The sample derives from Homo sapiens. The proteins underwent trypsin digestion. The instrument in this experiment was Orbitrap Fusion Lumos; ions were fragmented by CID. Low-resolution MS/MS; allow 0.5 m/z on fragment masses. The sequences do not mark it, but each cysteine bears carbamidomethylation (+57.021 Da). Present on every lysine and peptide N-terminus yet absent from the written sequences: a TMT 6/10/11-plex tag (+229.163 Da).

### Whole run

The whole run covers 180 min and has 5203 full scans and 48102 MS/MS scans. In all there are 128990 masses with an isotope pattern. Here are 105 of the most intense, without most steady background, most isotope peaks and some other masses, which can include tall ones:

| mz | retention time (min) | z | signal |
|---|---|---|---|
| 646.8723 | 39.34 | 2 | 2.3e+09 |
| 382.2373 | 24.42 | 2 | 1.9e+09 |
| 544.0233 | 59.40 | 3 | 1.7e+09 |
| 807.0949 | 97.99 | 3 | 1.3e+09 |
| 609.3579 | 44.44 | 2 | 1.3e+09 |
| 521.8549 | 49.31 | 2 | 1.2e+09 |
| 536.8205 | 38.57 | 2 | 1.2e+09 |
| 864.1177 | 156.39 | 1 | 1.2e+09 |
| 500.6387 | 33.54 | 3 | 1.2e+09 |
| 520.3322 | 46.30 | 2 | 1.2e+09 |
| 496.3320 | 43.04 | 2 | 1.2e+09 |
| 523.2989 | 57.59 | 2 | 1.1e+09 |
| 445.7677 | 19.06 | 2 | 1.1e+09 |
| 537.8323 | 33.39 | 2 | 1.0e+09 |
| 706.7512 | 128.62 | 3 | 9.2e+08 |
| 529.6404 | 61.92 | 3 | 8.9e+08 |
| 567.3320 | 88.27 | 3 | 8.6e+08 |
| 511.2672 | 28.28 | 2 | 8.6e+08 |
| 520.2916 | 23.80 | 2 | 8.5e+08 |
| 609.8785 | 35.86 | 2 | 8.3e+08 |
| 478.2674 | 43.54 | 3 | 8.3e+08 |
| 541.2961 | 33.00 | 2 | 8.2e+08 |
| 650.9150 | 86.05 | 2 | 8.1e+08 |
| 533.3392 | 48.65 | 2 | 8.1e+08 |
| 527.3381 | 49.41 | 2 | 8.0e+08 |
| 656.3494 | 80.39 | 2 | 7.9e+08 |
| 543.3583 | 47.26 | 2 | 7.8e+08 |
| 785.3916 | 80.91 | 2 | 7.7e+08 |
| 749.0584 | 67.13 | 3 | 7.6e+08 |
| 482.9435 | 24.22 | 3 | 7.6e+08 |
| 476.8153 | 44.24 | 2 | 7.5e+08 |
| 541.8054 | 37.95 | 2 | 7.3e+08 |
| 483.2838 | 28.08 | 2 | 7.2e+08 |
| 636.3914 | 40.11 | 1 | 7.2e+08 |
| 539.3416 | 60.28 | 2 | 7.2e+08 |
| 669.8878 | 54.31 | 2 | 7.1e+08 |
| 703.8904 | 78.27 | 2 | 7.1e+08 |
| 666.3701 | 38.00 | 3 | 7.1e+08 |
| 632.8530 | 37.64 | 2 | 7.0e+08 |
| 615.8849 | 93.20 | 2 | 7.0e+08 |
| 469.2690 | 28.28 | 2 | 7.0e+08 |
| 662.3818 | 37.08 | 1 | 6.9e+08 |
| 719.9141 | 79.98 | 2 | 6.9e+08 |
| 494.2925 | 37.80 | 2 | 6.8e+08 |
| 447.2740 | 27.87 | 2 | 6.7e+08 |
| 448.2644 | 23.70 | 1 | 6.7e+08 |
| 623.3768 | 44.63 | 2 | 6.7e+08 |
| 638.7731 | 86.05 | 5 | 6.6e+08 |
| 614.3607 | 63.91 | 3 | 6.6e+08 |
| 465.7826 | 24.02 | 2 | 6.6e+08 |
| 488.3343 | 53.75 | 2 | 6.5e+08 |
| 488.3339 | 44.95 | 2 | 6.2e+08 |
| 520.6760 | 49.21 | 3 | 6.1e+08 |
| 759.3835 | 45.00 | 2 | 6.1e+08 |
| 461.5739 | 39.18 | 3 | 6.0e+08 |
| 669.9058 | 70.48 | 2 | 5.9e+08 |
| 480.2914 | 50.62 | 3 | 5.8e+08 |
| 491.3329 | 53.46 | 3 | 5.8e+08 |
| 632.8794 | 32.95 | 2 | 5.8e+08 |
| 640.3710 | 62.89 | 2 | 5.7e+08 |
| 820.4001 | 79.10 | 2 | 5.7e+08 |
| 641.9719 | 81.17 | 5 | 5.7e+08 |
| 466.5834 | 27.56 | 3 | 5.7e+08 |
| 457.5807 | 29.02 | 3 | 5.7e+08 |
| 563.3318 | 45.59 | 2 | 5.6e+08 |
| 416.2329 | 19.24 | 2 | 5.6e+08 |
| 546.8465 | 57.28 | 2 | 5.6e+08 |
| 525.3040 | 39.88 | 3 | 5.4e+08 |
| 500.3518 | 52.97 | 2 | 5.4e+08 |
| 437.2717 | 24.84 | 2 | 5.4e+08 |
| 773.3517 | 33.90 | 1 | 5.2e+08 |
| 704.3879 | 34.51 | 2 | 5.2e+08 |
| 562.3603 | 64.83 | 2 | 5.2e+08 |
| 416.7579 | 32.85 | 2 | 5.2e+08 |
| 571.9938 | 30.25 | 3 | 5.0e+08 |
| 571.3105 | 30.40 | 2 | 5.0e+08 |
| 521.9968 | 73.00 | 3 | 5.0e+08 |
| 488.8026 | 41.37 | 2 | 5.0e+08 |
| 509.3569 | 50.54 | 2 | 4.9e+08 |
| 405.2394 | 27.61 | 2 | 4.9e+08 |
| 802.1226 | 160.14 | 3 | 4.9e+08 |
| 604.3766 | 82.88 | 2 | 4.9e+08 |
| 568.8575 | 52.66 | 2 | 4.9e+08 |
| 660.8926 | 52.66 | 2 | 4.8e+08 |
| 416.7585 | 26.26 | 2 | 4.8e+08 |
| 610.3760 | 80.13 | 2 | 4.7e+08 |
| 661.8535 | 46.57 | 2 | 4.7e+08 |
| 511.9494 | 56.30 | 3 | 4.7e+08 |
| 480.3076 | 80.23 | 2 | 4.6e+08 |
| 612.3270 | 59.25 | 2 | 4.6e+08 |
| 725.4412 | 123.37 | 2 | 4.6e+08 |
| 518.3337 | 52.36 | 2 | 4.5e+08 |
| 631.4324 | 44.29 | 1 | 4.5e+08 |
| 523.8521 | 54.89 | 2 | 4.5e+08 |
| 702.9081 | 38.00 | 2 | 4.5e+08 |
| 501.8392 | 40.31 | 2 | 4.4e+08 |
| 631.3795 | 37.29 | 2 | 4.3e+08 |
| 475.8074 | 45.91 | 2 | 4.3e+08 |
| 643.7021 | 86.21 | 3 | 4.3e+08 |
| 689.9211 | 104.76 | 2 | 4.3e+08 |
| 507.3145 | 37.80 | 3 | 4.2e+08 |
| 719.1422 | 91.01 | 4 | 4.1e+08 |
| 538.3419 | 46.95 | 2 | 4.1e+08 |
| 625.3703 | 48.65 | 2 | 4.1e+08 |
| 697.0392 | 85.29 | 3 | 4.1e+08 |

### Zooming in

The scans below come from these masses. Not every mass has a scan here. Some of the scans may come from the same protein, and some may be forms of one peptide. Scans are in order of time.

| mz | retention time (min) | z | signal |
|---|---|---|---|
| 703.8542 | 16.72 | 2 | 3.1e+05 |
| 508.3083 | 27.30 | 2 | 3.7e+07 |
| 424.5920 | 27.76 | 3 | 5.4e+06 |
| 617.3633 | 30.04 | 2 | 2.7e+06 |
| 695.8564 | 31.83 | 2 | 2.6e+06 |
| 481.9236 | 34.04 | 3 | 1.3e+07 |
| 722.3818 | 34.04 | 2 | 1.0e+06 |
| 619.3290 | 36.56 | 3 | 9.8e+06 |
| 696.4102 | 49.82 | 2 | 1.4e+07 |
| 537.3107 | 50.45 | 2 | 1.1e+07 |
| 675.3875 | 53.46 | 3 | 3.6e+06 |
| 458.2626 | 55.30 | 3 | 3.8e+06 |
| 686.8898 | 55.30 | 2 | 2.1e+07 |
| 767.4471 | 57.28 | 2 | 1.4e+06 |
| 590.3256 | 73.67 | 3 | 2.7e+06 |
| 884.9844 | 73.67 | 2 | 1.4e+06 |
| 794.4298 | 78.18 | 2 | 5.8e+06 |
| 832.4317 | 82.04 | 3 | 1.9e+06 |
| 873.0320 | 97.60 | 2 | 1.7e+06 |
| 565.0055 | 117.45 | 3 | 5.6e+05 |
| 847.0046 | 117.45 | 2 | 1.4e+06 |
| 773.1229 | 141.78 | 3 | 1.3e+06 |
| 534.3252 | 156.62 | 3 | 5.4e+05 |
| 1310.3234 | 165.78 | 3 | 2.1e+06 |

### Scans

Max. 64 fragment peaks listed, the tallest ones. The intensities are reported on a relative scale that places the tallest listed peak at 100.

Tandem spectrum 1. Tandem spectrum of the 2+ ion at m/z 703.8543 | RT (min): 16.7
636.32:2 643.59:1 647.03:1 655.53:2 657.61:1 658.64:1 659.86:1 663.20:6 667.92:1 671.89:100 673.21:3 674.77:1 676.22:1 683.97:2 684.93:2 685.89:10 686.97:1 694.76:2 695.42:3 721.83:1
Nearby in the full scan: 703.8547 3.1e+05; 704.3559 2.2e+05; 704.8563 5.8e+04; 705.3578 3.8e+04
Possible identities: {"SNLNM[+15.9949]NAAGNR": "toss-up"}
Source protein: Isoform 3 of Tudor domain-containing protein 3 (TDRD3, Q9H7E2-3) (or a close relative), if the peptide is right
Ion assignments: -

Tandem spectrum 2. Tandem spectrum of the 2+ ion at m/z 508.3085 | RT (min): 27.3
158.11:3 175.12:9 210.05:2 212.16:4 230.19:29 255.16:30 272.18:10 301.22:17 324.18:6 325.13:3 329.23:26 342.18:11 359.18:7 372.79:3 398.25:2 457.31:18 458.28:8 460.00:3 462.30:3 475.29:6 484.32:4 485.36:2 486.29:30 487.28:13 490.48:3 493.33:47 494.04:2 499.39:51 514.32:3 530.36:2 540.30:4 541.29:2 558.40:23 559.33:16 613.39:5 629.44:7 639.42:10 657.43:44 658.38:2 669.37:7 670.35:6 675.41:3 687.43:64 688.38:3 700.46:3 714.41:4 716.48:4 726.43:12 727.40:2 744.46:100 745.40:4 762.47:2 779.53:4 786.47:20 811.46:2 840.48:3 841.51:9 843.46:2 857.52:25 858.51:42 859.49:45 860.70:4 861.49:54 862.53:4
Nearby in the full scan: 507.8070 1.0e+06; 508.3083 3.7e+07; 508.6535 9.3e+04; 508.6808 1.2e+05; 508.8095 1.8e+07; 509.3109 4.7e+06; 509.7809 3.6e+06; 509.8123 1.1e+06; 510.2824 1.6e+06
Possible identities: {"VQTVSPR": "near certain"}
Source protein: Pleckstrin homology domain-containing family A member 1 (PLEKHA1, Q9HB21)
Ion assignments: 158.11 (y(1)-NH3+), 175.12 (y(1)+), 255.16 (y(2)-NH3+), 272.18 (y(2)+), 301.22 (a(1)+), 329.23 (b(1)+), 342.18 (y(3)-NH3+), 359.18 (y(3)+), 457.31 (b(2)+), 458.28 (y(4)+), 499.39 (prec-H2O++), 530.36 (a(3)+), 540.30 (b(3)-H2O+), 558.40 (b(3)+), 559.33 (y(5)+), 629.44 (a(4)+), 639.42 (b(4)-H2O+), 657.43 (b(4)+), 658.38 (b(4)+ isotope), 669.37 (y(6)-H2O+), 687.43 (y(6)+), 688.38 (y(6)+ isotope), 716.48 (a(5)+), 726.43 (b(5)-H2O+), 744.46 (b(5)+), 745.40 (b(5)+ isotope), 841.51 (b(6)+)

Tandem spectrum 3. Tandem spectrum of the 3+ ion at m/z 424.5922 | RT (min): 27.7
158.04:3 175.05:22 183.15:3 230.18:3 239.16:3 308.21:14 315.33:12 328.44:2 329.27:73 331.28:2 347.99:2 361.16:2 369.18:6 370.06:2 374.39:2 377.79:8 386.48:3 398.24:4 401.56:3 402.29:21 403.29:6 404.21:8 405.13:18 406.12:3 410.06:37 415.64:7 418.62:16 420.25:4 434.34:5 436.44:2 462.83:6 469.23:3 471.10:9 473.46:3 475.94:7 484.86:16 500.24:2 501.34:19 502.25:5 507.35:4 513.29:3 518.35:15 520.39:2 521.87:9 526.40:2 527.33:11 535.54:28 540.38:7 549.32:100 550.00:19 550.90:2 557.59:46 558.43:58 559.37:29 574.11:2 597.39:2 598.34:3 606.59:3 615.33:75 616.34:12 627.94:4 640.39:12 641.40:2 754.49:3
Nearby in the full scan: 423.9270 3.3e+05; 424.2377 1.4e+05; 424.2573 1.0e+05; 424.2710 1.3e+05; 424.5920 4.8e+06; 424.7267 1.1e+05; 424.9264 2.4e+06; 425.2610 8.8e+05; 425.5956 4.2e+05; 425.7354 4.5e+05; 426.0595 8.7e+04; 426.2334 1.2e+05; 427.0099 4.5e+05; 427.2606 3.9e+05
Possible identities: {"TAVRPITER": "near certain"}
Source protein: Fasciculation and elongation protein zeta-2 (FEZ2, Q9UHY8)
Ion assignments: 175.05 (y(1)+), 308.21 (y(5)++), 329.27 (b(4)++), 331.28 (b(1)+), 377.79 (b(5)++), 402.29 (b(2)+), 403.29 (b(2)+ isotope), 405.13 (y(3)+), 406.12 (y(3)+ isotope), 418.62 (prec-H2O+++), 434.34 (b(6)++), 471.10 (y(8)++), 484.86 (b(7)++), 501.34 (b(3)+), 502.25 (b(3)+ isotope), 518.35 (y(4)+), 549.32 (b(8)++), 615.33 (y(5)+), 616.34 (y(5)+ isotope), 640.39 (b(4)-NH3+), 641.40 (b(4)-NH3+ isotope), 754.49 (b(5)+)

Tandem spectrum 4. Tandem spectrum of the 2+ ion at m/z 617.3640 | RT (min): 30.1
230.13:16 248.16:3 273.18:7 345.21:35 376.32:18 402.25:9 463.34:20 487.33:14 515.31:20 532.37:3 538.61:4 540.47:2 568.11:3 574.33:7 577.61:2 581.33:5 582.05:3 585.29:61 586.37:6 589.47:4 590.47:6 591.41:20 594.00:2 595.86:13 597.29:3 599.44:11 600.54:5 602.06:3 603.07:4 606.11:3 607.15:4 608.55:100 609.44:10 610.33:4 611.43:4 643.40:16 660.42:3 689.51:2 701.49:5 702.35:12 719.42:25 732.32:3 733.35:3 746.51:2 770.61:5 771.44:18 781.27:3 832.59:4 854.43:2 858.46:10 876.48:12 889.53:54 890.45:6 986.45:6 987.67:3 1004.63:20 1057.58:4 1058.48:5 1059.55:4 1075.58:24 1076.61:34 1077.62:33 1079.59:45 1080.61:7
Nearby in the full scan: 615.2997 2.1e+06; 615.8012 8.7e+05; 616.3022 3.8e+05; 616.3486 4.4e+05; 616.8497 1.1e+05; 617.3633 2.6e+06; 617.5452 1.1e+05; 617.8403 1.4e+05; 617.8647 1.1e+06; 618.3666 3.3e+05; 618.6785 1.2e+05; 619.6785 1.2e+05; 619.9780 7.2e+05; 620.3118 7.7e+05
Possible identities: {"DGLQQSK": "near certain"}
Source protein: Choline/ethanolamine kinase (CHKB, Q9Y259)
Ion assignments: 345.21 (b(1)+), 376.32 (y(1)+), 402.25 (b(2)+), 463.34 (y(2)+), 487.33 (a(3)+), 515.31 (b(3)+), 574.33 (y(3)-NH3+), 591.41 (y(3)+), 608.55 (prec-H2O++), 643.40 (b(4)+), 701.49 (y(4)-H2O+), 702.35 (y(4)-NH3+), 719.42 (y(4)+), 771.44 (b(5)+), 832.59 (y(5)+), 858.46 (b(6)+), 889.53 (y(6)+), 890.45 (y(6)+ isotope)

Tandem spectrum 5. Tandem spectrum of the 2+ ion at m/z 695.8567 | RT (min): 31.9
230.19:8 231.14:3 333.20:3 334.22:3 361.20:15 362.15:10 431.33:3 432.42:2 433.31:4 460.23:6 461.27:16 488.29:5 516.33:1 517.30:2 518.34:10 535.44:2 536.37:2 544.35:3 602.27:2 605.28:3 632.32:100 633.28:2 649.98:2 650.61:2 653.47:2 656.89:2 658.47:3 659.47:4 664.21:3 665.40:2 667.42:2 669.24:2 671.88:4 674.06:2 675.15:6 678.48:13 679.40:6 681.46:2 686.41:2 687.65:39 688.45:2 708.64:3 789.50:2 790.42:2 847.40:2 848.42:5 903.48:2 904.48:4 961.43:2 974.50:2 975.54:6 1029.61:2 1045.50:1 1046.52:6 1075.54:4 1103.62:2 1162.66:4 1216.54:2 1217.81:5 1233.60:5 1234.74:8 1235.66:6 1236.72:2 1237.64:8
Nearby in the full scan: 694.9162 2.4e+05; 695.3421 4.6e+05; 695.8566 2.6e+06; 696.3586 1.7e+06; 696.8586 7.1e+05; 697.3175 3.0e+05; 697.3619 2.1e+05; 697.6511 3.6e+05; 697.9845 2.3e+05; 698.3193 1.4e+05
Possible identities: {"SNLNMNAAGNR": "very likely"}
Source protein: Isoform 3 of Tudor domain-containing protein 3 (TDRD3, Q9H7E2-3) (or a close relative)
Ion assignments: 431.33 (b(2)+), 488.29 (y(5)+), 544.35 (b(3)+), 658.47 (b(4)+), 687.65 (prec-NH3++), 903.48 (b(6)+), 974.50 (b(7)+), 1045.50 (b(8)+)

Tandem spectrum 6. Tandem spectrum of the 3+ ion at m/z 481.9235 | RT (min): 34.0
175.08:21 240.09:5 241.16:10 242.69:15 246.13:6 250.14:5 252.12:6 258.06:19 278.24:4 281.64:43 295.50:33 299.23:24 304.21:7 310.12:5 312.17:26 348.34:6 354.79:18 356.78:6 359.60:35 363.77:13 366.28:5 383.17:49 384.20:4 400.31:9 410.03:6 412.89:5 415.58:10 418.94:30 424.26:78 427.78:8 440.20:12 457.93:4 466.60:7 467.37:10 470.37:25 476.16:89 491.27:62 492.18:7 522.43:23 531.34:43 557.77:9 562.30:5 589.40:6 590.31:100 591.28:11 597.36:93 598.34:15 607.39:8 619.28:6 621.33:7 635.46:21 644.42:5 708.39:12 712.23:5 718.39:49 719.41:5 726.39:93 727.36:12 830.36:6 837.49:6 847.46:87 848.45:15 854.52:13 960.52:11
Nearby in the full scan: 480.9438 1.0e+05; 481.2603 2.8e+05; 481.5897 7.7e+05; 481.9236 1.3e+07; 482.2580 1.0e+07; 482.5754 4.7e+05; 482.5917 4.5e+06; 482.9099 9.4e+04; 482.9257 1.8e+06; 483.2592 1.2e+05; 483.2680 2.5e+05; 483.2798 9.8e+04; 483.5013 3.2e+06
Possible identities: {"TCVQEITAHR": "near certain"}
Source protein: Striatin-4 (STRN4, Q9NRL3) (or a close relative)
Ion assignments: 175.08 (y(1)+), 242.69 (y(4)++), 299.23 (y(5)++), 312.17 (y(2)+), 354.79 (y(6)-H2O++), 363.77 (y(6)++), 383.17 (y(3)+), 384.20 (y(3)+ isotope), 424.26 (b(5)++), 427.78 (y(7)++), 476.16 (prec-H2O+++), 491.27 (b(2)+), 492.18 (b(2)+ isotope), 522.43 (b(7)-H2O++), 531.34 (b(7)++), 557.77 (y(9)++ or b(8)-H2O++), 562.30 (a(3)+), 590.31 (b(3)+), 591.28 (b(3)+ isotope), 597.36 (y(5)+), 598.34 (y(5)+ isotope), 635.46 (b(9)++), 708.39 (y(6)-H2O+), 718.39 (b(4)+), 719.41 (b(4)+ isotope), 726.39 (y(6)+), 727.36 (y(6)+ isotope), 830.36 (b(5)-NH3+), 847.46 (b(5)+), 848.45 (b(5)+ isotope), 854.52 (y(7)+), 960.52 (b(6)+)

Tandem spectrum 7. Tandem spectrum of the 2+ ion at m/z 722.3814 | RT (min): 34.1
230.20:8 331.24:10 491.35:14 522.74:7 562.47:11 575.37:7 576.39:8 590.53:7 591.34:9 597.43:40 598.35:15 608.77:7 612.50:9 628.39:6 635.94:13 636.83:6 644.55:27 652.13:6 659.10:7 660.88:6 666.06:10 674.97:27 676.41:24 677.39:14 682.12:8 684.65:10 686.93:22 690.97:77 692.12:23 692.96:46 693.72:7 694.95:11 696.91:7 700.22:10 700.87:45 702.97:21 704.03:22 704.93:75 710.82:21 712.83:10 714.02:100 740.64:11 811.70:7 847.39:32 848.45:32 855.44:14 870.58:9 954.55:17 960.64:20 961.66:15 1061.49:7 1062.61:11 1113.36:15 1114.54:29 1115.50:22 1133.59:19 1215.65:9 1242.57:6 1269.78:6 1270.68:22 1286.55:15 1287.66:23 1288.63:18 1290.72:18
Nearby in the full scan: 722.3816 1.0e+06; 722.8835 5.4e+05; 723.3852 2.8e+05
Same neutral mass as scan 6, in a different charge state and at about the same time. Shared peaks include scan 6's b(2)+, b(3)+, b(5)+, b(6)+ and y(5)+.
Possible identities: {"TCVQEITAHR": "near certain"}
Source protein: Striatin-4 (STRN4, Q9NRL3) (or a close relative)
Ion assignments: 331.24 (b(1)+), 491.35 (b(2)+), 562.47 (a(3)+), 590.53 (b(3)+), 597.43 (y(5)+), 598.35 (y(5)+ isotope), 847.39 (b(5)+), 960.64 (b(6)+), 961.66 (b(6)+ isotope), 1061.49 (b(7)+), 1114.54 (b(8)-H2O+), 1115.50 (b(8)-H2O+ isotope), 1269.78 (b(9)+)

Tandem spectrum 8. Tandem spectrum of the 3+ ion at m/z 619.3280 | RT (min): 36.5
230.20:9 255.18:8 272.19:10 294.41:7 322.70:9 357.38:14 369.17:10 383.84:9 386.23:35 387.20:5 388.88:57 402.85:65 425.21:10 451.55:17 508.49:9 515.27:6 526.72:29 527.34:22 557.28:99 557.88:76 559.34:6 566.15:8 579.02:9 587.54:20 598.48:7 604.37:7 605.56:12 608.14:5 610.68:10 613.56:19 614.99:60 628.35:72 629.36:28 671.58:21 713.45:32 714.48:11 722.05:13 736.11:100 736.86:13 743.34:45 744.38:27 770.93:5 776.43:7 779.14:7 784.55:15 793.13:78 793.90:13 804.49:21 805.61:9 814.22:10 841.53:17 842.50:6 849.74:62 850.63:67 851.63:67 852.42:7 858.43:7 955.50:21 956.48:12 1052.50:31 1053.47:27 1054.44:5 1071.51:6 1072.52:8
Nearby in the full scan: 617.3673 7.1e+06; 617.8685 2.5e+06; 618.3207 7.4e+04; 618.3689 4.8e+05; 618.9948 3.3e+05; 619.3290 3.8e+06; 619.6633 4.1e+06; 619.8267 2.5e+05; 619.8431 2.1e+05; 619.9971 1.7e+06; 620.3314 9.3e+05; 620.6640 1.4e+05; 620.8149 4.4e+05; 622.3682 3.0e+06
Possible identities: {"KGCPPDDIENPR": "near certain"}
Source protein: Integrin beta-1 (ITGB1, P05556)
Ion assignments: 255.18 (y(2)-NH3+), 272.19 (y(2)+), 294.41 (b(1)++), 322.70 (b(2)++), 369.17 (y(3)-NH3+), 386.23 (y(3)+), 387.20 (y(3)+ isotope), 402.85 (b(3)++), 451.55 (b(4)++), 515.27 (y(4)+), 526.72 (y(9)++), 557.28 (b(6)++), 559.34 (a(1)+), 587.54 (b(1)+), 613.56 (prec-H2O+++), 614.99 (b(7)++), 628.35 (y(5)+), 629.36 (y(5)+ isotope), 671.58 (b(8)++), 736.11 (b(9)++), 743.34 (y(6)+), 744.38 (y(6)+ isotope), 776.43 (a(3)+), 793.13 (b(10)++), 804.49 (b(3)+), 805.61 (b(3)+ isotope), 841.53 (b(11)++), 858.43 (y(7)+), 955.50 (y(8)+), 956.48 (y(8)+ isotope), 1052.50 (y(9)+)

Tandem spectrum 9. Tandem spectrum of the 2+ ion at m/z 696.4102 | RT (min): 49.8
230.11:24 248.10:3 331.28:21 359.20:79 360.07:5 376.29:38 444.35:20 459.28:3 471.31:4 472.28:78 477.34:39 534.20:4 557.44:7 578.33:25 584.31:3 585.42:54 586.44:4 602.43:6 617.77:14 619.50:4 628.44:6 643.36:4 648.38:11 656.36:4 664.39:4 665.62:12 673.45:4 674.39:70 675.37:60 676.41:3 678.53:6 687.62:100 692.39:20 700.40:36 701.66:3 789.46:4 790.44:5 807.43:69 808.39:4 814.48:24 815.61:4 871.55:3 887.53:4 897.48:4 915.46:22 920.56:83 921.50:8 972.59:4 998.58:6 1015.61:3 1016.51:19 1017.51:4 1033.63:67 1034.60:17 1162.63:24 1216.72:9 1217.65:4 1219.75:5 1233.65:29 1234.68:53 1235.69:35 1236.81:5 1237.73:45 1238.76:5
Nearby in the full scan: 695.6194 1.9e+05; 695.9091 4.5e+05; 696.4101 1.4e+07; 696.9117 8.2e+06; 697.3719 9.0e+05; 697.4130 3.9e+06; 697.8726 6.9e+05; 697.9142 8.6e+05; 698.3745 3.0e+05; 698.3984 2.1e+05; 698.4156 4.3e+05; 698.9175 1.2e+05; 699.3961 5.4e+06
Possible identities: {"EIIDNTTK": "near certain"}
Source protein: Unconventional myosin-X (MYO10, Q9HD67)
Ion assignments: 331.28 (a(1)+), 359.20 (b(1)+), 360.07 (b(1)+ isotope), 376.29 (y(1)+), 444.35 (a(2)+), 459.28 (y(2)-H2O+), 472.28 (b(2)+), 477.34 (y(2)+), 557.44 (a(3)+), 578.33 (y(3)+), 585.42 (b(3)+), 586.44 (b(3)+ isotope), 687.62 (prec-H2O++), 692.39 (y(4)+), 700.40 (b(4)+), 789.46 (y(5)-H2O+), 790.44 (y(5)-NH3+), 807.43 (y(5)+), 808.39 (y(5)+ isotope), 814.48 (b(5)+), 815.61 (b(5)+ isotope), 887.53 (a(6)+), 897.48 (b(6)-H2O+), 915.46 (b(6)+), 920.56 (y(6)+), 921.50 (y(6)+ isotope), 998.58 (b(7)-H2O+), 1015.61 (y(7)-H2O+), 1016.51 (b(7)+), 1017.51 (b(7)+ isotope), 1033.63 (y(7)+), 1034.60 (y(7)+ isotope)

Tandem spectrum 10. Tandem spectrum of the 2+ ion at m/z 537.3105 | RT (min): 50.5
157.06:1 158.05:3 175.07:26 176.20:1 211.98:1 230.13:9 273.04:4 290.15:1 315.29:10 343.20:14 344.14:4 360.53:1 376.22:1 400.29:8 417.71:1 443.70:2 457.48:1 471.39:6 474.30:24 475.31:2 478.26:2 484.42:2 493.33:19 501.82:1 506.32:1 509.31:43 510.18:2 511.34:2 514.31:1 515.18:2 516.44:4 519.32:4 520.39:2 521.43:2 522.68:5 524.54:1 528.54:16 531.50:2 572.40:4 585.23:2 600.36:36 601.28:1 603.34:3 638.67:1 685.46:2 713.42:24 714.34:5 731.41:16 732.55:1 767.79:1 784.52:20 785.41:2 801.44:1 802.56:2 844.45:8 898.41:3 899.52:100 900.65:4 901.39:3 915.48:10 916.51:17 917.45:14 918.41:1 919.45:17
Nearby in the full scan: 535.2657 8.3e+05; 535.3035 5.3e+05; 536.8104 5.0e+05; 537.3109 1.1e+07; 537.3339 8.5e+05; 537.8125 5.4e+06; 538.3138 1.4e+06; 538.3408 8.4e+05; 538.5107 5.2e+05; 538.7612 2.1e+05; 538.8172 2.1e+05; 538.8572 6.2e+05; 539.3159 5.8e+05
Possible identities: {"LQELADR": "near certain"}
Source protein: Origin recognition complex subunit 5 (ORC5, O43913)
Ion assignments: 158.05 (y(1)-NH3+), 175.07 (y(1)+), 273.04 (y(2)-NH3+), 315.29 (a(1)+), 343.20 (b(1)+ or y(3)-H2O+), 471.39 (b(2)+), 474.30 (y(4)+), 475.31 (y(4)+ isotope), 528.54 (prec-H2O++), 572.40 (a(3)+), 600.36 (b(3)+), 601.28 (b(3)+ isotope), 603.34 (y(5)+), 713.42 (b(4)+), 731.41 (y(6)+), 732.55 (y(6)+ isotope), 784.52 (b(5)+), 785.41 (b(5)+ isotope), 899.52 (b(6)+), 900.65 (b(6)+ isotope)

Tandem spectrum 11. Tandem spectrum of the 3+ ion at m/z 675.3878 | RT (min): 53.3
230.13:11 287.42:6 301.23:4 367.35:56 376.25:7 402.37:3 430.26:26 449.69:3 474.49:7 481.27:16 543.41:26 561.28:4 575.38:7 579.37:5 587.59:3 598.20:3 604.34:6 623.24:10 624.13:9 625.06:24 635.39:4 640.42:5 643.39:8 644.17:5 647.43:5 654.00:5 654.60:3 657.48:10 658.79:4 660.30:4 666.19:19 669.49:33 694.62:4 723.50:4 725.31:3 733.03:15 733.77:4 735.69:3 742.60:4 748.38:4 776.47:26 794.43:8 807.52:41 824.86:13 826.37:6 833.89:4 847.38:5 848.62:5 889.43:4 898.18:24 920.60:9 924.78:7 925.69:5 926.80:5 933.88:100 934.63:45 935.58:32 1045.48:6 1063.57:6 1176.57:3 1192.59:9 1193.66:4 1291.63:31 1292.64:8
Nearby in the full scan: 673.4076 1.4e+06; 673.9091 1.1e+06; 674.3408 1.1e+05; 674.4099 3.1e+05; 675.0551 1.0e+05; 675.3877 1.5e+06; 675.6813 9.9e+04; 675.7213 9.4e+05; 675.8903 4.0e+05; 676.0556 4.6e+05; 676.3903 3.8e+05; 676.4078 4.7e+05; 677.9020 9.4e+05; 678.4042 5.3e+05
Possible identities: {"GSVSSEASELDKK": "near certain"}
Source protein: E3 ubiquitin-protein ligase DTX3L (DTX3L, Q8TDB6)
Ion assignments: 287.42 (b(1)+), 367.35 (y(2)++), 376.25 (y(1)+), 481.27 (y(4)++), 625.06 (y(7)++), 647.43 (b(5)+), 669.49 (prec-H2O+++), 733.03 (y(9)++), 776.47 (b(6)+ or y(10)++), 824.86 (b(12)++), 847.38 (b(7)+), 1063.57 (b(9)+), 1176.57 (b(10)+), 1291.63 (b(11)+), 1292.64 (b(11)+ isotope)

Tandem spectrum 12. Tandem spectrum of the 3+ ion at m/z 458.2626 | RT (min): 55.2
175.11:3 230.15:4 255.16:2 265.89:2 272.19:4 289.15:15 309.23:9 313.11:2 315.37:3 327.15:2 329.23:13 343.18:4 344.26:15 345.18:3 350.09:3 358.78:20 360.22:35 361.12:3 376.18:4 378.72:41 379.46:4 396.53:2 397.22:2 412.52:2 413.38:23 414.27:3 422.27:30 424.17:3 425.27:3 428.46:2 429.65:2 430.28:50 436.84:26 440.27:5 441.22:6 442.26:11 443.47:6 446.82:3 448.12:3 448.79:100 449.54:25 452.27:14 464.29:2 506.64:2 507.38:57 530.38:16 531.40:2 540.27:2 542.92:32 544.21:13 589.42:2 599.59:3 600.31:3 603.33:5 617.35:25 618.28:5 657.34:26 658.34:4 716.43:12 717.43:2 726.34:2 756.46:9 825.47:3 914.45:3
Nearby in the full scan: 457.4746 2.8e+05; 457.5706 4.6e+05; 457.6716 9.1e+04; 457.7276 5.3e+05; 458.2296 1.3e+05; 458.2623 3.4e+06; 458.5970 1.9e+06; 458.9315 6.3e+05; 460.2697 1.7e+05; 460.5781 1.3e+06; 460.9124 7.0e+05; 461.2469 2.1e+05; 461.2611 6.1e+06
Possible identities: {"DQAIVSAVANR": "near certain"}
Source protein: DNA-directed RNA polymerase III subunit RPC3 (POLR3C, Q9BUI4)
Ion assignments: 175.11 (y(1)+), 230.15 (y(4)++), 272.19 (y(2)-NH3+), 289.15 (y(2)+), 309.23 (y(6)++), 329.23 (b(4)++), 343.18 (y(3)-NH3+), 358.78 (y(7)++), 360.22 (y(3)+), 361.12 (y(3)+ isotope), 378.72 (b(5)++), 413.38 (b(6)-H2O++), 422.27 (b(6)++), 448.79 (b(7)-H2O++), 452.27 (prec-H2O+++), 507.38 (b(8)++), 530.38 (y(5)+), 531.40 (y(5)+ isotope), 542.92 (b(9)++), 544.21 (b(3)+), 617.35 (y(6)+), 618.28 (y(6)+ isotope), 657.34 (b(4)+), 658.34 (b(4)+ isotope), 716.43 (y(7)+), 717.43 (y(7)+ isotope), 756.46 (b(5)+), 825.47 (b(6)-H2O+), 914.45 (b(7)+)

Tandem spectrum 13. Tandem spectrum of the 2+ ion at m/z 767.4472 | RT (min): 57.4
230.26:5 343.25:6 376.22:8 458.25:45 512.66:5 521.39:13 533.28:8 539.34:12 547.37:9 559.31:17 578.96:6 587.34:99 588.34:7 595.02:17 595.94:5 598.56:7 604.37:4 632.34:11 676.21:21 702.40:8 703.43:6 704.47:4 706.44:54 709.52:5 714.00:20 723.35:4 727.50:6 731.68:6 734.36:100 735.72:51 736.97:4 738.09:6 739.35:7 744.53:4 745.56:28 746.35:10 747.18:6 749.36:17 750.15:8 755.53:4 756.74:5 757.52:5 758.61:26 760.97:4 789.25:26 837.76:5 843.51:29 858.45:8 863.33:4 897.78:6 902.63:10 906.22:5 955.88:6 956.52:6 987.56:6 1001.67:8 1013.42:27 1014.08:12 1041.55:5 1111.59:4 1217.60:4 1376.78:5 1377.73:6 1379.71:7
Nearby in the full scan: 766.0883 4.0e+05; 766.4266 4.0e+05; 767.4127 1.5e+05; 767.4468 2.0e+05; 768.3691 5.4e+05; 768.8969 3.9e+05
Possible identities: {"SSEVILENGK": "near certain"}
Source protein: Integrin beta-1 (ITGB1, P05556)
Ion assignments: 376.22 (y(1)+ or a(2)+), 533.28 (b(3)+), 547.37 (y(3)+), 604.37 (a(4)+), 632.34 (b(4)+), 676.21 (y(4)+), 727.50 (b(5)-H2O+), 745.56 (b(5)+), 758.61 (prec-H2O++), 789.25 (y(5)+), 858.45 (b(6)+), 902.63 (y(6)+), 987.56 (b(7)+), 1001.67 (y(7)+), 1217.60 (y(9)+)

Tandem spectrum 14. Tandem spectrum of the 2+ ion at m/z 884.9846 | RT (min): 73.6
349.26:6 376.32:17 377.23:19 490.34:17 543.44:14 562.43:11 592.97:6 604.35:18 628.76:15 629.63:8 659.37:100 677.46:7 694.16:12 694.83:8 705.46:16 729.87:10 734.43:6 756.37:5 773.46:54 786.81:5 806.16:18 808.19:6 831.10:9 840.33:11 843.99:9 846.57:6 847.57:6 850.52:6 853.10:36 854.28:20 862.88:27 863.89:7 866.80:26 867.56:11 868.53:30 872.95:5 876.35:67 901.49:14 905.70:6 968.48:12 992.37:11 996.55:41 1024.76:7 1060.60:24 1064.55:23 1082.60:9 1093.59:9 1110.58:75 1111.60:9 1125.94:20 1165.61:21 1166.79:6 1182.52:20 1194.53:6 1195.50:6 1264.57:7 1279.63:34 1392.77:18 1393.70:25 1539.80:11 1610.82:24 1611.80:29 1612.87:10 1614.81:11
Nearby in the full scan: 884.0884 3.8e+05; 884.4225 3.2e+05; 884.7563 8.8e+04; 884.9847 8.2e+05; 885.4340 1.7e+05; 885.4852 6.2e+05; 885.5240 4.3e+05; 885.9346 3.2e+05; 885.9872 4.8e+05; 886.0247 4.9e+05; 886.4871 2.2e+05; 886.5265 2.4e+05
Possible identities: {"FLNTYQNPGEK": "near certain"}
Source protein: Paraneoplastic antigen Ma1 (PNMA1, Q8ND90)
Ion assignments: 349.26 (a(1)+), 376.32 (y(1)+), 377.23 (b(1)+), 490.34 (b(2)+), 562.43 (y(3)+), 604.35 (b(3)+), 659.37 (y(4)+), 677.46 (a(4)+), 705.46 (b(4)+), 756.37 (y(5)-NH3+), 773.46 (y(5)+), 850.52 (b(5)-H2O+), 868.53 (b(5)+), 876.35 (prec-H2O++), 901.49 (y(6)+), 996.55 (b(6)+), 1064.55 (y(7)+), 1082.60 (a(7)+), 1093.59 (b(7)-NH3+), 1110.58 (b(7)+), 1111.60 (b(7)+ isotope), 1165.61 (y(8)+), 1166.79 (y(8)+ isotope), 1264.57 (b(9)+), 1279.63 (y(9)+), 1392.77 (y(10)+), 1393.70 (b(10)+)

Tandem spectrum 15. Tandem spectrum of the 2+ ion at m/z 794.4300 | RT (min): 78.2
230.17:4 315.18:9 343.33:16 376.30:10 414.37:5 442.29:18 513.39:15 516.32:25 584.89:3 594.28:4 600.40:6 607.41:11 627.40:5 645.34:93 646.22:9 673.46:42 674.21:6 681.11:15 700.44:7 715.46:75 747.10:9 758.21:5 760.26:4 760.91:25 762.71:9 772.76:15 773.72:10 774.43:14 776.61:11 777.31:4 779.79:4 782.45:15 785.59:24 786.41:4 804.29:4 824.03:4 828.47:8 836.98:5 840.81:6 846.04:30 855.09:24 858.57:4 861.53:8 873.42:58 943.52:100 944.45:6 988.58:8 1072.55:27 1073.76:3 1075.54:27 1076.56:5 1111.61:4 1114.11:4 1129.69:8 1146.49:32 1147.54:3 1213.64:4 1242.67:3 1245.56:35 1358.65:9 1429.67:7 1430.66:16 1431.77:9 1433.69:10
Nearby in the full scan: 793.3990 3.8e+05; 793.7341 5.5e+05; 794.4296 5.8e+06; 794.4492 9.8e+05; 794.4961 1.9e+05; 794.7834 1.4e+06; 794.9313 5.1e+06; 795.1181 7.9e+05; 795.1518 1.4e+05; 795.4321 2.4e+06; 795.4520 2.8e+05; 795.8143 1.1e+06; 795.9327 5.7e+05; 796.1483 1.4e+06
Possible identities: {"LVASDLDEGLNGR": "near certain"}
Source protein: Protocadherin Fat 2 (FAT2, Q9NYQ8)
Ion assignments: 315.18 (a(1)+), 343.33 (b(1)+), 414.37 (a(2)+), 442.29 (b(2)+), 513.39 (b(3)+), 516.32 (y(5)+), 600.40 (b(4)+), 627.40 (y(6)-H2O+), 645.34 (y(6)+), 646.22 (y(6)+ isotope), 715.46 (b(5)+), 760.26 (y(7)+), 785.59 (prec-H2O++), 828.47 (b(6)+), 873.42 (y(8)+), 943.52 (b(7)+), 944.45 (b(7)+ isotope), 988.58 (y(9)+), 1072.55 (b(8)+), 1075.54 (y(10)+), 1076.56 (y(10)+ isotope), 1111.61 (b(9)-H2O+), 1129.69 (b(9)+), 1146.49 (y(11)+), 1147.54 (y(11)+ isotope), 1242.67 (b(10)+), 1245.56 (y(12)+)

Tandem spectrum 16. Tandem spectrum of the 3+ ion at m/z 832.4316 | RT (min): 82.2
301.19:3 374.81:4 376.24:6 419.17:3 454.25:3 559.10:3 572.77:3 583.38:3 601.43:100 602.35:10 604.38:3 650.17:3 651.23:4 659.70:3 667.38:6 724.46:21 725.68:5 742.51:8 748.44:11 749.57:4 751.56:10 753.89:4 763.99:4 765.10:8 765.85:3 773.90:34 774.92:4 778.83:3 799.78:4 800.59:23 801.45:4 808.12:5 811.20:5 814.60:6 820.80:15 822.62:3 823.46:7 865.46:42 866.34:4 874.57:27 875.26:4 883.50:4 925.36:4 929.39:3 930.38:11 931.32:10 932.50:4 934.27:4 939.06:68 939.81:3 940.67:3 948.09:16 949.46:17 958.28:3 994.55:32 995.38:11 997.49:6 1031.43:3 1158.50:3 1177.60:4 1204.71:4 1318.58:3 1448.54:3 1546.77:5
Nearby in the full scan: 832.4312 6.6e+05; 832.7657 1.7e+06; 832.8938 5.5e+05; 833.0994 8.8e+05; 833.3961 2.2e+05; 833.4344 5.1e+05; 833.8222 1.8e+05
Possible identities: {"YQESQEPLNEVNSFPQK": "near certain"}
Source protein: Serine/threonine-protein kinase VRK2 (VRK2, Q86Y07)
Ion assignments: 301.19 (y(3)++), 374.81 (y(4)++), 376.24 (y(1)+), 583.38 (y(3)-H2O+), 601.43 (y(3)+), 602.35 (y(3)+ isotope), 724.46 (b(10)++), 748.44 (y(4)+), 749.57 (y(4)+ isotope), 751.56 (y(11)++), 773.90 (b(11)++), 865.46 (b(5)+), 866.34 (b(5)+ isotope), 874.57 (b(13)++), 939.06 (b(14)-H2O++), 948.09 (b(14)++), 949.46 (y(6)+), 994.55 (b(6)+), 995.38 (b(6)+ isotope), 1177.60 (y(8)+), 1204.71 (b(8)+), 1318.58 (b(9)+), 1546.77 (b(11)+)

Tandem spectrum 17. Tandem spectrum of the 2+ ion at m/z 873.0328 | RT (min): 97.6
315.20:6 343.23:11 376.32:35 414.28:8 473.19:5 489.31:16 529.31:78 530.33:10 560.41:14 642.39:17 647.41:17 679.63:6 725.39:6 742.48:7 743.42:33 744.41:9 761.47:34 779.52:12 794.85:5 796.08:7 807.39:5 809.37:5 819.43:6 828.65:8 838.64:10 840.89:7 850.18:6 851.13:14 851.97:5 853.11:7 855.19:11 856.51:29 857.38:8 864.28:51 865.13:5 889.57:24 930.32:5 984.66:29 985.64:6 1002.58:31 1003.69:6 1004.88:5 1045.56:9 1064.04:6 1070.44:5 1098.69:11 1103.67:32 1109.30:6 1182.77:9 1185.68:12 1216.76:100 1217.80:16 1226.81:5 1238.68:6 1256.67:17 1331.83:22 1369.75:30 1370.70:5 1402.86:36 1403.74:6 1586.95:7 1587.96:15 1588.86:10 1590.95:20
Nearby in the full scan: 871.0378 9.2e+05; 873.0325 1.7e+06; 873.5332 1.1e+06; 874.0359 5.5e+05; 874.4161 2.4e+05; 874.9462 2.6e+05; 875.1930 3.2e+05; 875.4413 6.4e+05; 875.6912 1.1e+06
Possible identities: {"IADLTLQNSAIK": "near certain"}
Source protein: Spindle and centriole-associated protein 1 (SPICE1, Q8N0Z3)
Ion assignments: 315.20 (a(1)+), 343.23 (b(1)+), 376.32 (y(1)+), 414.28 (b(2)+), 489.31 (y(2)+), 529.31 (b(3)+), 530.33 (b(3)+ isotope), 560.41 (y(3)+), 642.39 (b(4)+), 647.41 (y(4)+), 725.39 (b(5)-H2O+), 743.42 (b(5)+), 761.47 (y(5)+), 838.64 (b(6)-H2O+), 856.51 (b(6)+), 857.38 (b(6)+ isotope), 864.28 (prec-H2O++), 889.57 (y(6)+), 984.66 (b(7)+), 1002.58 (y(7)+), 1003.69 (y(7)+ isotope), 1098.69 (b(8)+), 1103.67 (y(8)+), 1185.68 (b(9)+), 1216.76 (y(9)+), 1217.80 (y(9)+ isotope), 1238.68 (b(10)-H2O+), 1256.67 (b(10)+), 1331.83 (y(10)+), 1369.75 (b(11)+), 1370.70 (b(11)+ isotope), 1402.86 (y(11)+), 1403.74 (y(11)+ isotope)

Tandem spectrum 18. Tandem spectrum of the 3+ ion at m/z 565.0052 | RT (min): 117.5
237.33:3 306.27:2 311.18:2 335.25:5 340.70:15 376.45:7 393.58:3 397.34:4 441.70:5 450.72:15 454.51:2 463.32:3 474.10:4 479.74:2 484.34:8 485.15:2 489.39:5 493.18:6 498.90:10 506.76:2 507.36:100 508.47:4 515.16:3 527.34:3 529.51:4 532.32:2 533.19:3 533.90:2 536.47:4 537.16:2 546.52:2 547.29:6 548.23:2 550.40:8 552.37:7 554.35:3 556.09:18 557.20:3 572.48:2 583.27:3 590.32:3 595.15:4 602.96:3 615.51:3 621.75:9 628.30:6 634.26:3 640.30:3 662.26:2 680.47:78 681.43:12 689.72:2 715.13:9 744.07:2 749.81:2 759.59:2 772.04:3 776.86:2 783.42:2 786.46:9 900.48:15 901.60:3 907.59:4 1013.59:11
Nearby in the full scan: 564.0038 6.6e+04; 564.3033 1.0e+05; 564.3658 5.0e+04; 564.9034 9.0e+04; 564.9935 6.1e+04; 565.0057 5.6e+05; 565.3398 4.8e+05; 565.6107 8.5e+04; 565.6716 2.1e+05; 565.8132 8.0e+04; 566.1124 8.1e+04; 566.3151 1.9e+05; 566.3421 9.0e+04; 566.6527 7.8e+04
Possible identities: {"MQTPVNIPVPVLR": "near certain"}
Source protein: Gem-associated protein 7 (GEMIN7, Q9H840)
Ion assignments: 340.70 (y(6)++), 397.34 (y(7)++), 450.72 (b(6)++), 484.34 (y(4)+), 485.15 (y(4)+ isotope), 489.39 (b(2)+), 507.36 (b(7)++), 552.37 (y(10)++), 556.09 (b(8)++), 590.32 (b(3)+), 602.96 (y(11)++), 680.47 (y(6)+), 681.43 (y(6)+ isotope), 786.46 (b(5)+), 900.48 (b(6)+), 901.60 (b(6)+ isotope), 907.59 (y(8)+), 1013.59 (b(7)+)

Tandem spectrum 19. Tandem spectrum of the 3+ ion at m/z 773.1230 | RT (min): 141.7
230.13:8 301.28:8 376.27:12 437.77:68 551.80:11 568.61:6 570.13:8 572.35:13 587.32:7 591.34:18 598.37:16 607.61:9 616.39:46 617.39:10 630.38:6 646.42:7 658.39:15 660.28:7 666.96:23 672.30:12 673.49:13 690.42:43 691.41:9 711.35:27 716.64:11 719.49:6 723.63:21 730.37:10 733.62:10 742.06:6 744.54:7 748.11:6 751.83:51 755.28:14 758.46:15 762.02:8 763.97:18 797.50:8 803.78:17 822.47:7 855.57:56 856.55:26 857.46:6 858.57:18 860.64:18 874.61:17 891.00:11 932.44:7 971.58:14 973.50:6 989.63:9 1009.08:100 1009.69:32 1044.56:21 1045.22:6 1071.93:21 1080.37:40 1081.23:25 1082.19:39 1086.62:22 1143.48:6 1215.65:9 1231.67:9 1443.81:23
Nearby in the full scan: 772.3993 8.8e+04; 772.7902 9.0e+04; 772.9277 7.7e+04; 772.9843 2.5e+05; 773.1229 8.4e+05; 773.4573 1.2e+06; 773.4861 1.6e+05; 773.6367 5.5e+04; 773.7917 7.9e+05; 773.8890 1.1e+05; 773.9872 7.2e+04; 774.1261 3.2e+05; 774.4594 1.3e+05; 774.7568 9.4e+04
Possible identities: {"APSIIFIDELDAIGTKR": "near certain"}
Source protein: 26S proteasome regulatory subunit 6A (PSMC3, P17980)
Ion assignments: 301.28 (b(1)+), 437.77 (y(6)++), 551.80 (y(8)++), 598.37 (b(4)+), 616.39 (y(9)++), 690.42 (y(4)+), 691.41 (y(4)+ isotope), 711.35 (b(5)+), 730.37 (y(11)++), 858.57 (b(6)+), 860.64 (y(13)++), 874.61 (y(6)+), 971.58 (b(7)+), 989.63 (y(7)+), 1009.08 (y(16)++), 1071.93 (b(16)++), 1086.62 (b(8)+), 1215.65 (b(9)+), 1231.67 (y(9)+), 1443.81 (b(11)+)

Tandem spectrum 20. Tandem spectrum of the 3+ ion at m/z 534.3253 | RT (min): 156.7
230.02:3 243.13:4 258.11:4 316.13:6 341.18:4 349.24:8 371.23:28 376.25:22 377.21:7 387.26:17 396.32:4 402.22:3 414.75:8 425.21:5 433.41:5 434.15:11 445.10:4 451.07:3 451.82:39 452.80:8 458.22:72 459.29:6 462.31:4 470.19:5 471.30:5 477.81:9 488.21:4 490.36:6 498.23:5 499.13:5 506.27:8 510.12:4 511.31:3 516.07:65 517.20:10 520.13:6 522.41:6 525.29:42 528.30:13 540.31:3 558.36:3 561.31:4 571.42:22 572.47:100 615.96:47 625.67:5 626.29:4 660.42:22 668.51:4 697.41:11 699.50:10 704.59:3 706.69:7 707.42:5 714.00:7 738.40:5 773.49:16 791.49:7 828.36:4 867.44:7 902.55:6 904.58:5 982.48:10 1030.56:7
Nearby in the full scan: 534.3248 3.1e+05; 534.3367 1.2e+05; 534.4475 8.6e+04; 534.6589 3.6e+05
Possible identities: {"LFAVLEQLSPVR": "near certain"}
Source protein: WD repeat-containing protein WRAP73 (WRAP73, Q9P2S5)
Ion assignments: 371.23 (y(3)+), 387.26 (b(5)++), 414.75 (y(7)++), 451.82 (b(6)++), 458.22 (y(4)+), 459.29 (y(4)+ isotope), 471.30 (y(8)++), 490.36 (b(2)+), 516.07 (b(7)++), 528.30 (prec-H2O+++), 561.31 (b(3)+), 571.42 (y(5)+), 572.47 (b(8)++), 615.96 (b(9)++), 660.42 (b(4)+), 699.50 (y(6)+), 714.00 (b(11)++), 773.49 (b(5)+), 828.36 (y(7)+), 902.55 (b(6)+), 1030.56 (b(7)+)

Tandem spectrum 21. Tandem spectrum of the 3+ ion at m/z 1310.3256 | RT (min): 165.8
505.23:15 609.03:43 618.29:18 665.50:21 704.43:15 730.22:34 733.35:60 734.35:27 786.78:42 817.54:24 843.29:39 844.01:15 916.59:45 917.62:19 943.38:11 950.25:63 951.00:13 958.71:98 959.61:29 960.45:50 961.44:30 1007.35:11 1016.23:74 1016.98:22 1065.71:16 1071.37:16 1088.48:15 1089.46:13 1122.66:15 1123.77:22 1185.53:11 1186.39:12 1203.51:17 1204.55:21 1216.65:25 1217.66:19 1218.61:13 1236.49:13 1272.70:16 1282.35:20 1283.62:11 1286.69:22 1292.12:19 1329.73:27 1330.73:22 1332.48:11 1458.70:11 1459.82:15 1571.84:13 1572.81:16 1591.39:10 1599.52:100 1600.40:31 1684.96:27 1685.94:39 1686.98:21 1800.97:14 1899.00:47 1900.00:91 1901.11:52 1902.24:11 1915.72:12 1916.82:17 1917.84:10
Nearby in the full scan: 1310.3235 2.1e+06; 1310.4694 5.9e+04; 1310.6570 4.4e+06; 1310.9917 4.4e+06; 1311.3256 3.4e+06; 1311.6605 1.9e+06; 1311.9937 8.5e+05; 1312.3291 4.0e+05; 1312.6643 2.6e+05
Possible identities: {"TLPYLVSNVIELLDVDPNDQEEDGANIDLDSQR": "near certain"}
Source protein: 26S proteasome regulatory subunit 6A (PSMC3, P17980)
Ion assignments: 505.23 (y(4)+), 609.03 (b(9)++), 618.29 (y(5)+), 665.50 (b(10)++), 704.43 (b(4)+), 733.35 (y(6)+), 734.35 (y(6)+ isotope), 817.54 (b(5)+), 916.59 (b(6)+), 917.62 (b(6)+ isotope), 943.38 (y(8)-NH3+), 958.71 (y(17)++), 960.45 (y(8)+), 961.44 (y(8)+ isotope), 1016.23 (y(18)++), 1065.71 (y(19)++), 1088.48 (y(10)+), 1089.46 (y(10)+ isotope), 1185.53 (y(11)-H2O+), 1203.51 (y(11)+), 1216.65 (b(9)+), 1217.66 (b(9)+ isotope), 1236.49 (y(22)++), 1329.73 (b(10)+), 1330.73 (b(10)+ isotope), 1332.48 (y(12)+), 1458.70 (b(11)+), 1571.84 (b(12)+), 1572.81 (b(12)+ isotope), 1684.96 (b(13)+), 1685.94 (y(30)-H2O++), 1899.00 (b(15)+), 1915.72 (y(17)+)

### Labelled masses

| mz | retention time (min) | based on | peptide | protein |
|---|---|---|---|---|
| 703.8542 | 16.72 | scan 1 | SNLNM[+15.9949]NAAGNR (uncertain) | TDRD3 (or a close relative), if the peptide is right |
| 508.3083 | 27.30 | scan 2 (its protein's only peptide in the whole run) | VQTVSPR | PLEKHA1 (rests on one peptide) |
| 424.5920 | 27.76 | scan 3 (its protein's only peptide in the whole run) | TAVRPITER | FEZ2 (rests on one peptide) |
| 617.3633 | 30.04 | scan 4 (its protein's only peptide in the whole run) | DGLQQSK | CHKB (rests on one peptide) |
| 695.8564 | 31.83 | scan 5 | SNLNMNAAGNR | TDRD3 (or a close relative) |
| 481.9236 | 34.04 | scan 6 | TCVQEITAHR | STRN4 (or a close relative) |
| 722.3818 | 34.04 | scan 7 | TCVQEITAHR | STRN4 (or a close relative) |
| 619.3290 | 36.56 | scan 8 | KGCPPDDIENPR | ITGB1 |
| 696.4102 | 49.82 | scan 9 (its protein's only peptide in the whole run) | EIIDNTTK | MYO10 (rests on one peptide) |
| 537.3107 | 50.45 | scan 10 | LQELADR | ORC5 |
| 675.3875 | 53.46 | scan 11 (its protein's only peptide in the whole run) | GSVSSEASELDKK | DTX3L (rests on one peptide) |
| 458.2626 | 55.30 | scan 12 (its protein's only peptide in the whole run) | DQAIVSAVANR | POLR3C (rests on one peptide) |
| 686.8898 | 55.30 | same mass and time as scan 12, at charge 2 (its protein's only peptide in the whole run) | DQAIVSAVANR | POLR3C (rests on one peptide) |
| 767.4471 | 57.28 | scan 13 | SSEVILENGK | ITGB1 |
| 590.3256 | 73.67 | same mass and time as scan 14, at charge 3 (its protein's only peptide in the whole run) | FLNTYQNPGEK | PNMA1 (rests on one peptide) |
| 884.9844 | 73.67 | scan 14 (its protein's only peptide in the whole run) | FLNTYQNPGEK | PNMA1 (rests on one peptide) |
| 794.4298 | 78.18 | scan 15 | LVASDLDEGLNGR | FAT2 |
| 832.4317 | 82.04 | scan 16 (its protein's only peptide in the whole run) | YQESQEPLNEVNSFPQK | VRK2 (rests on one peptide) |
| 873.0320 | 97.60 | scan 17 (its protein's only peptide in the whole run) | IADLTLQNSAIK | SPICE1 (rests on one peptide) |
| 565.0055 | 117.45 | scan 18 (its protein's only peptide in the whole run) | MQTPVNIPVPVLR | GEMIN7 (rests on one peptide) |
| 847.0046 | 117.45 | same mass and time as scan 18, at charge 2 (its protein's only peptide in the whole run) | MQTPVNIPVPVLR | GEMIN7 (rests on one peptide) |
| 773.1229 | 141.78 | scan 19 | APSIIFIDELDAIGTKR | PSMC3 |
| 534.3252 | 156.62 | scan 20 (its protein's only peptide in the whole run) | LFAVLEQLSPVR | WRAP73 (rests on one peptide) |
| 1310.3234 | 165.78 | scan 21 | TLPYLVSNVIELLDVDPNDQEEDGANIDLDSQR | PSMC3 |

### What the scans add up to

- Scans 8 and 13: 2 peptides of Integrin beta-1 (ITGB1, P05556). These scans cover residues 73-84 and 379-388 of its 798 residues.
- Scans 19 and 21: 2 peptides of 26S proteasome regulatory subunit 6A (PSMC3, P17980). These scans cover residues 85-117 and 279-295 of its 439 residues.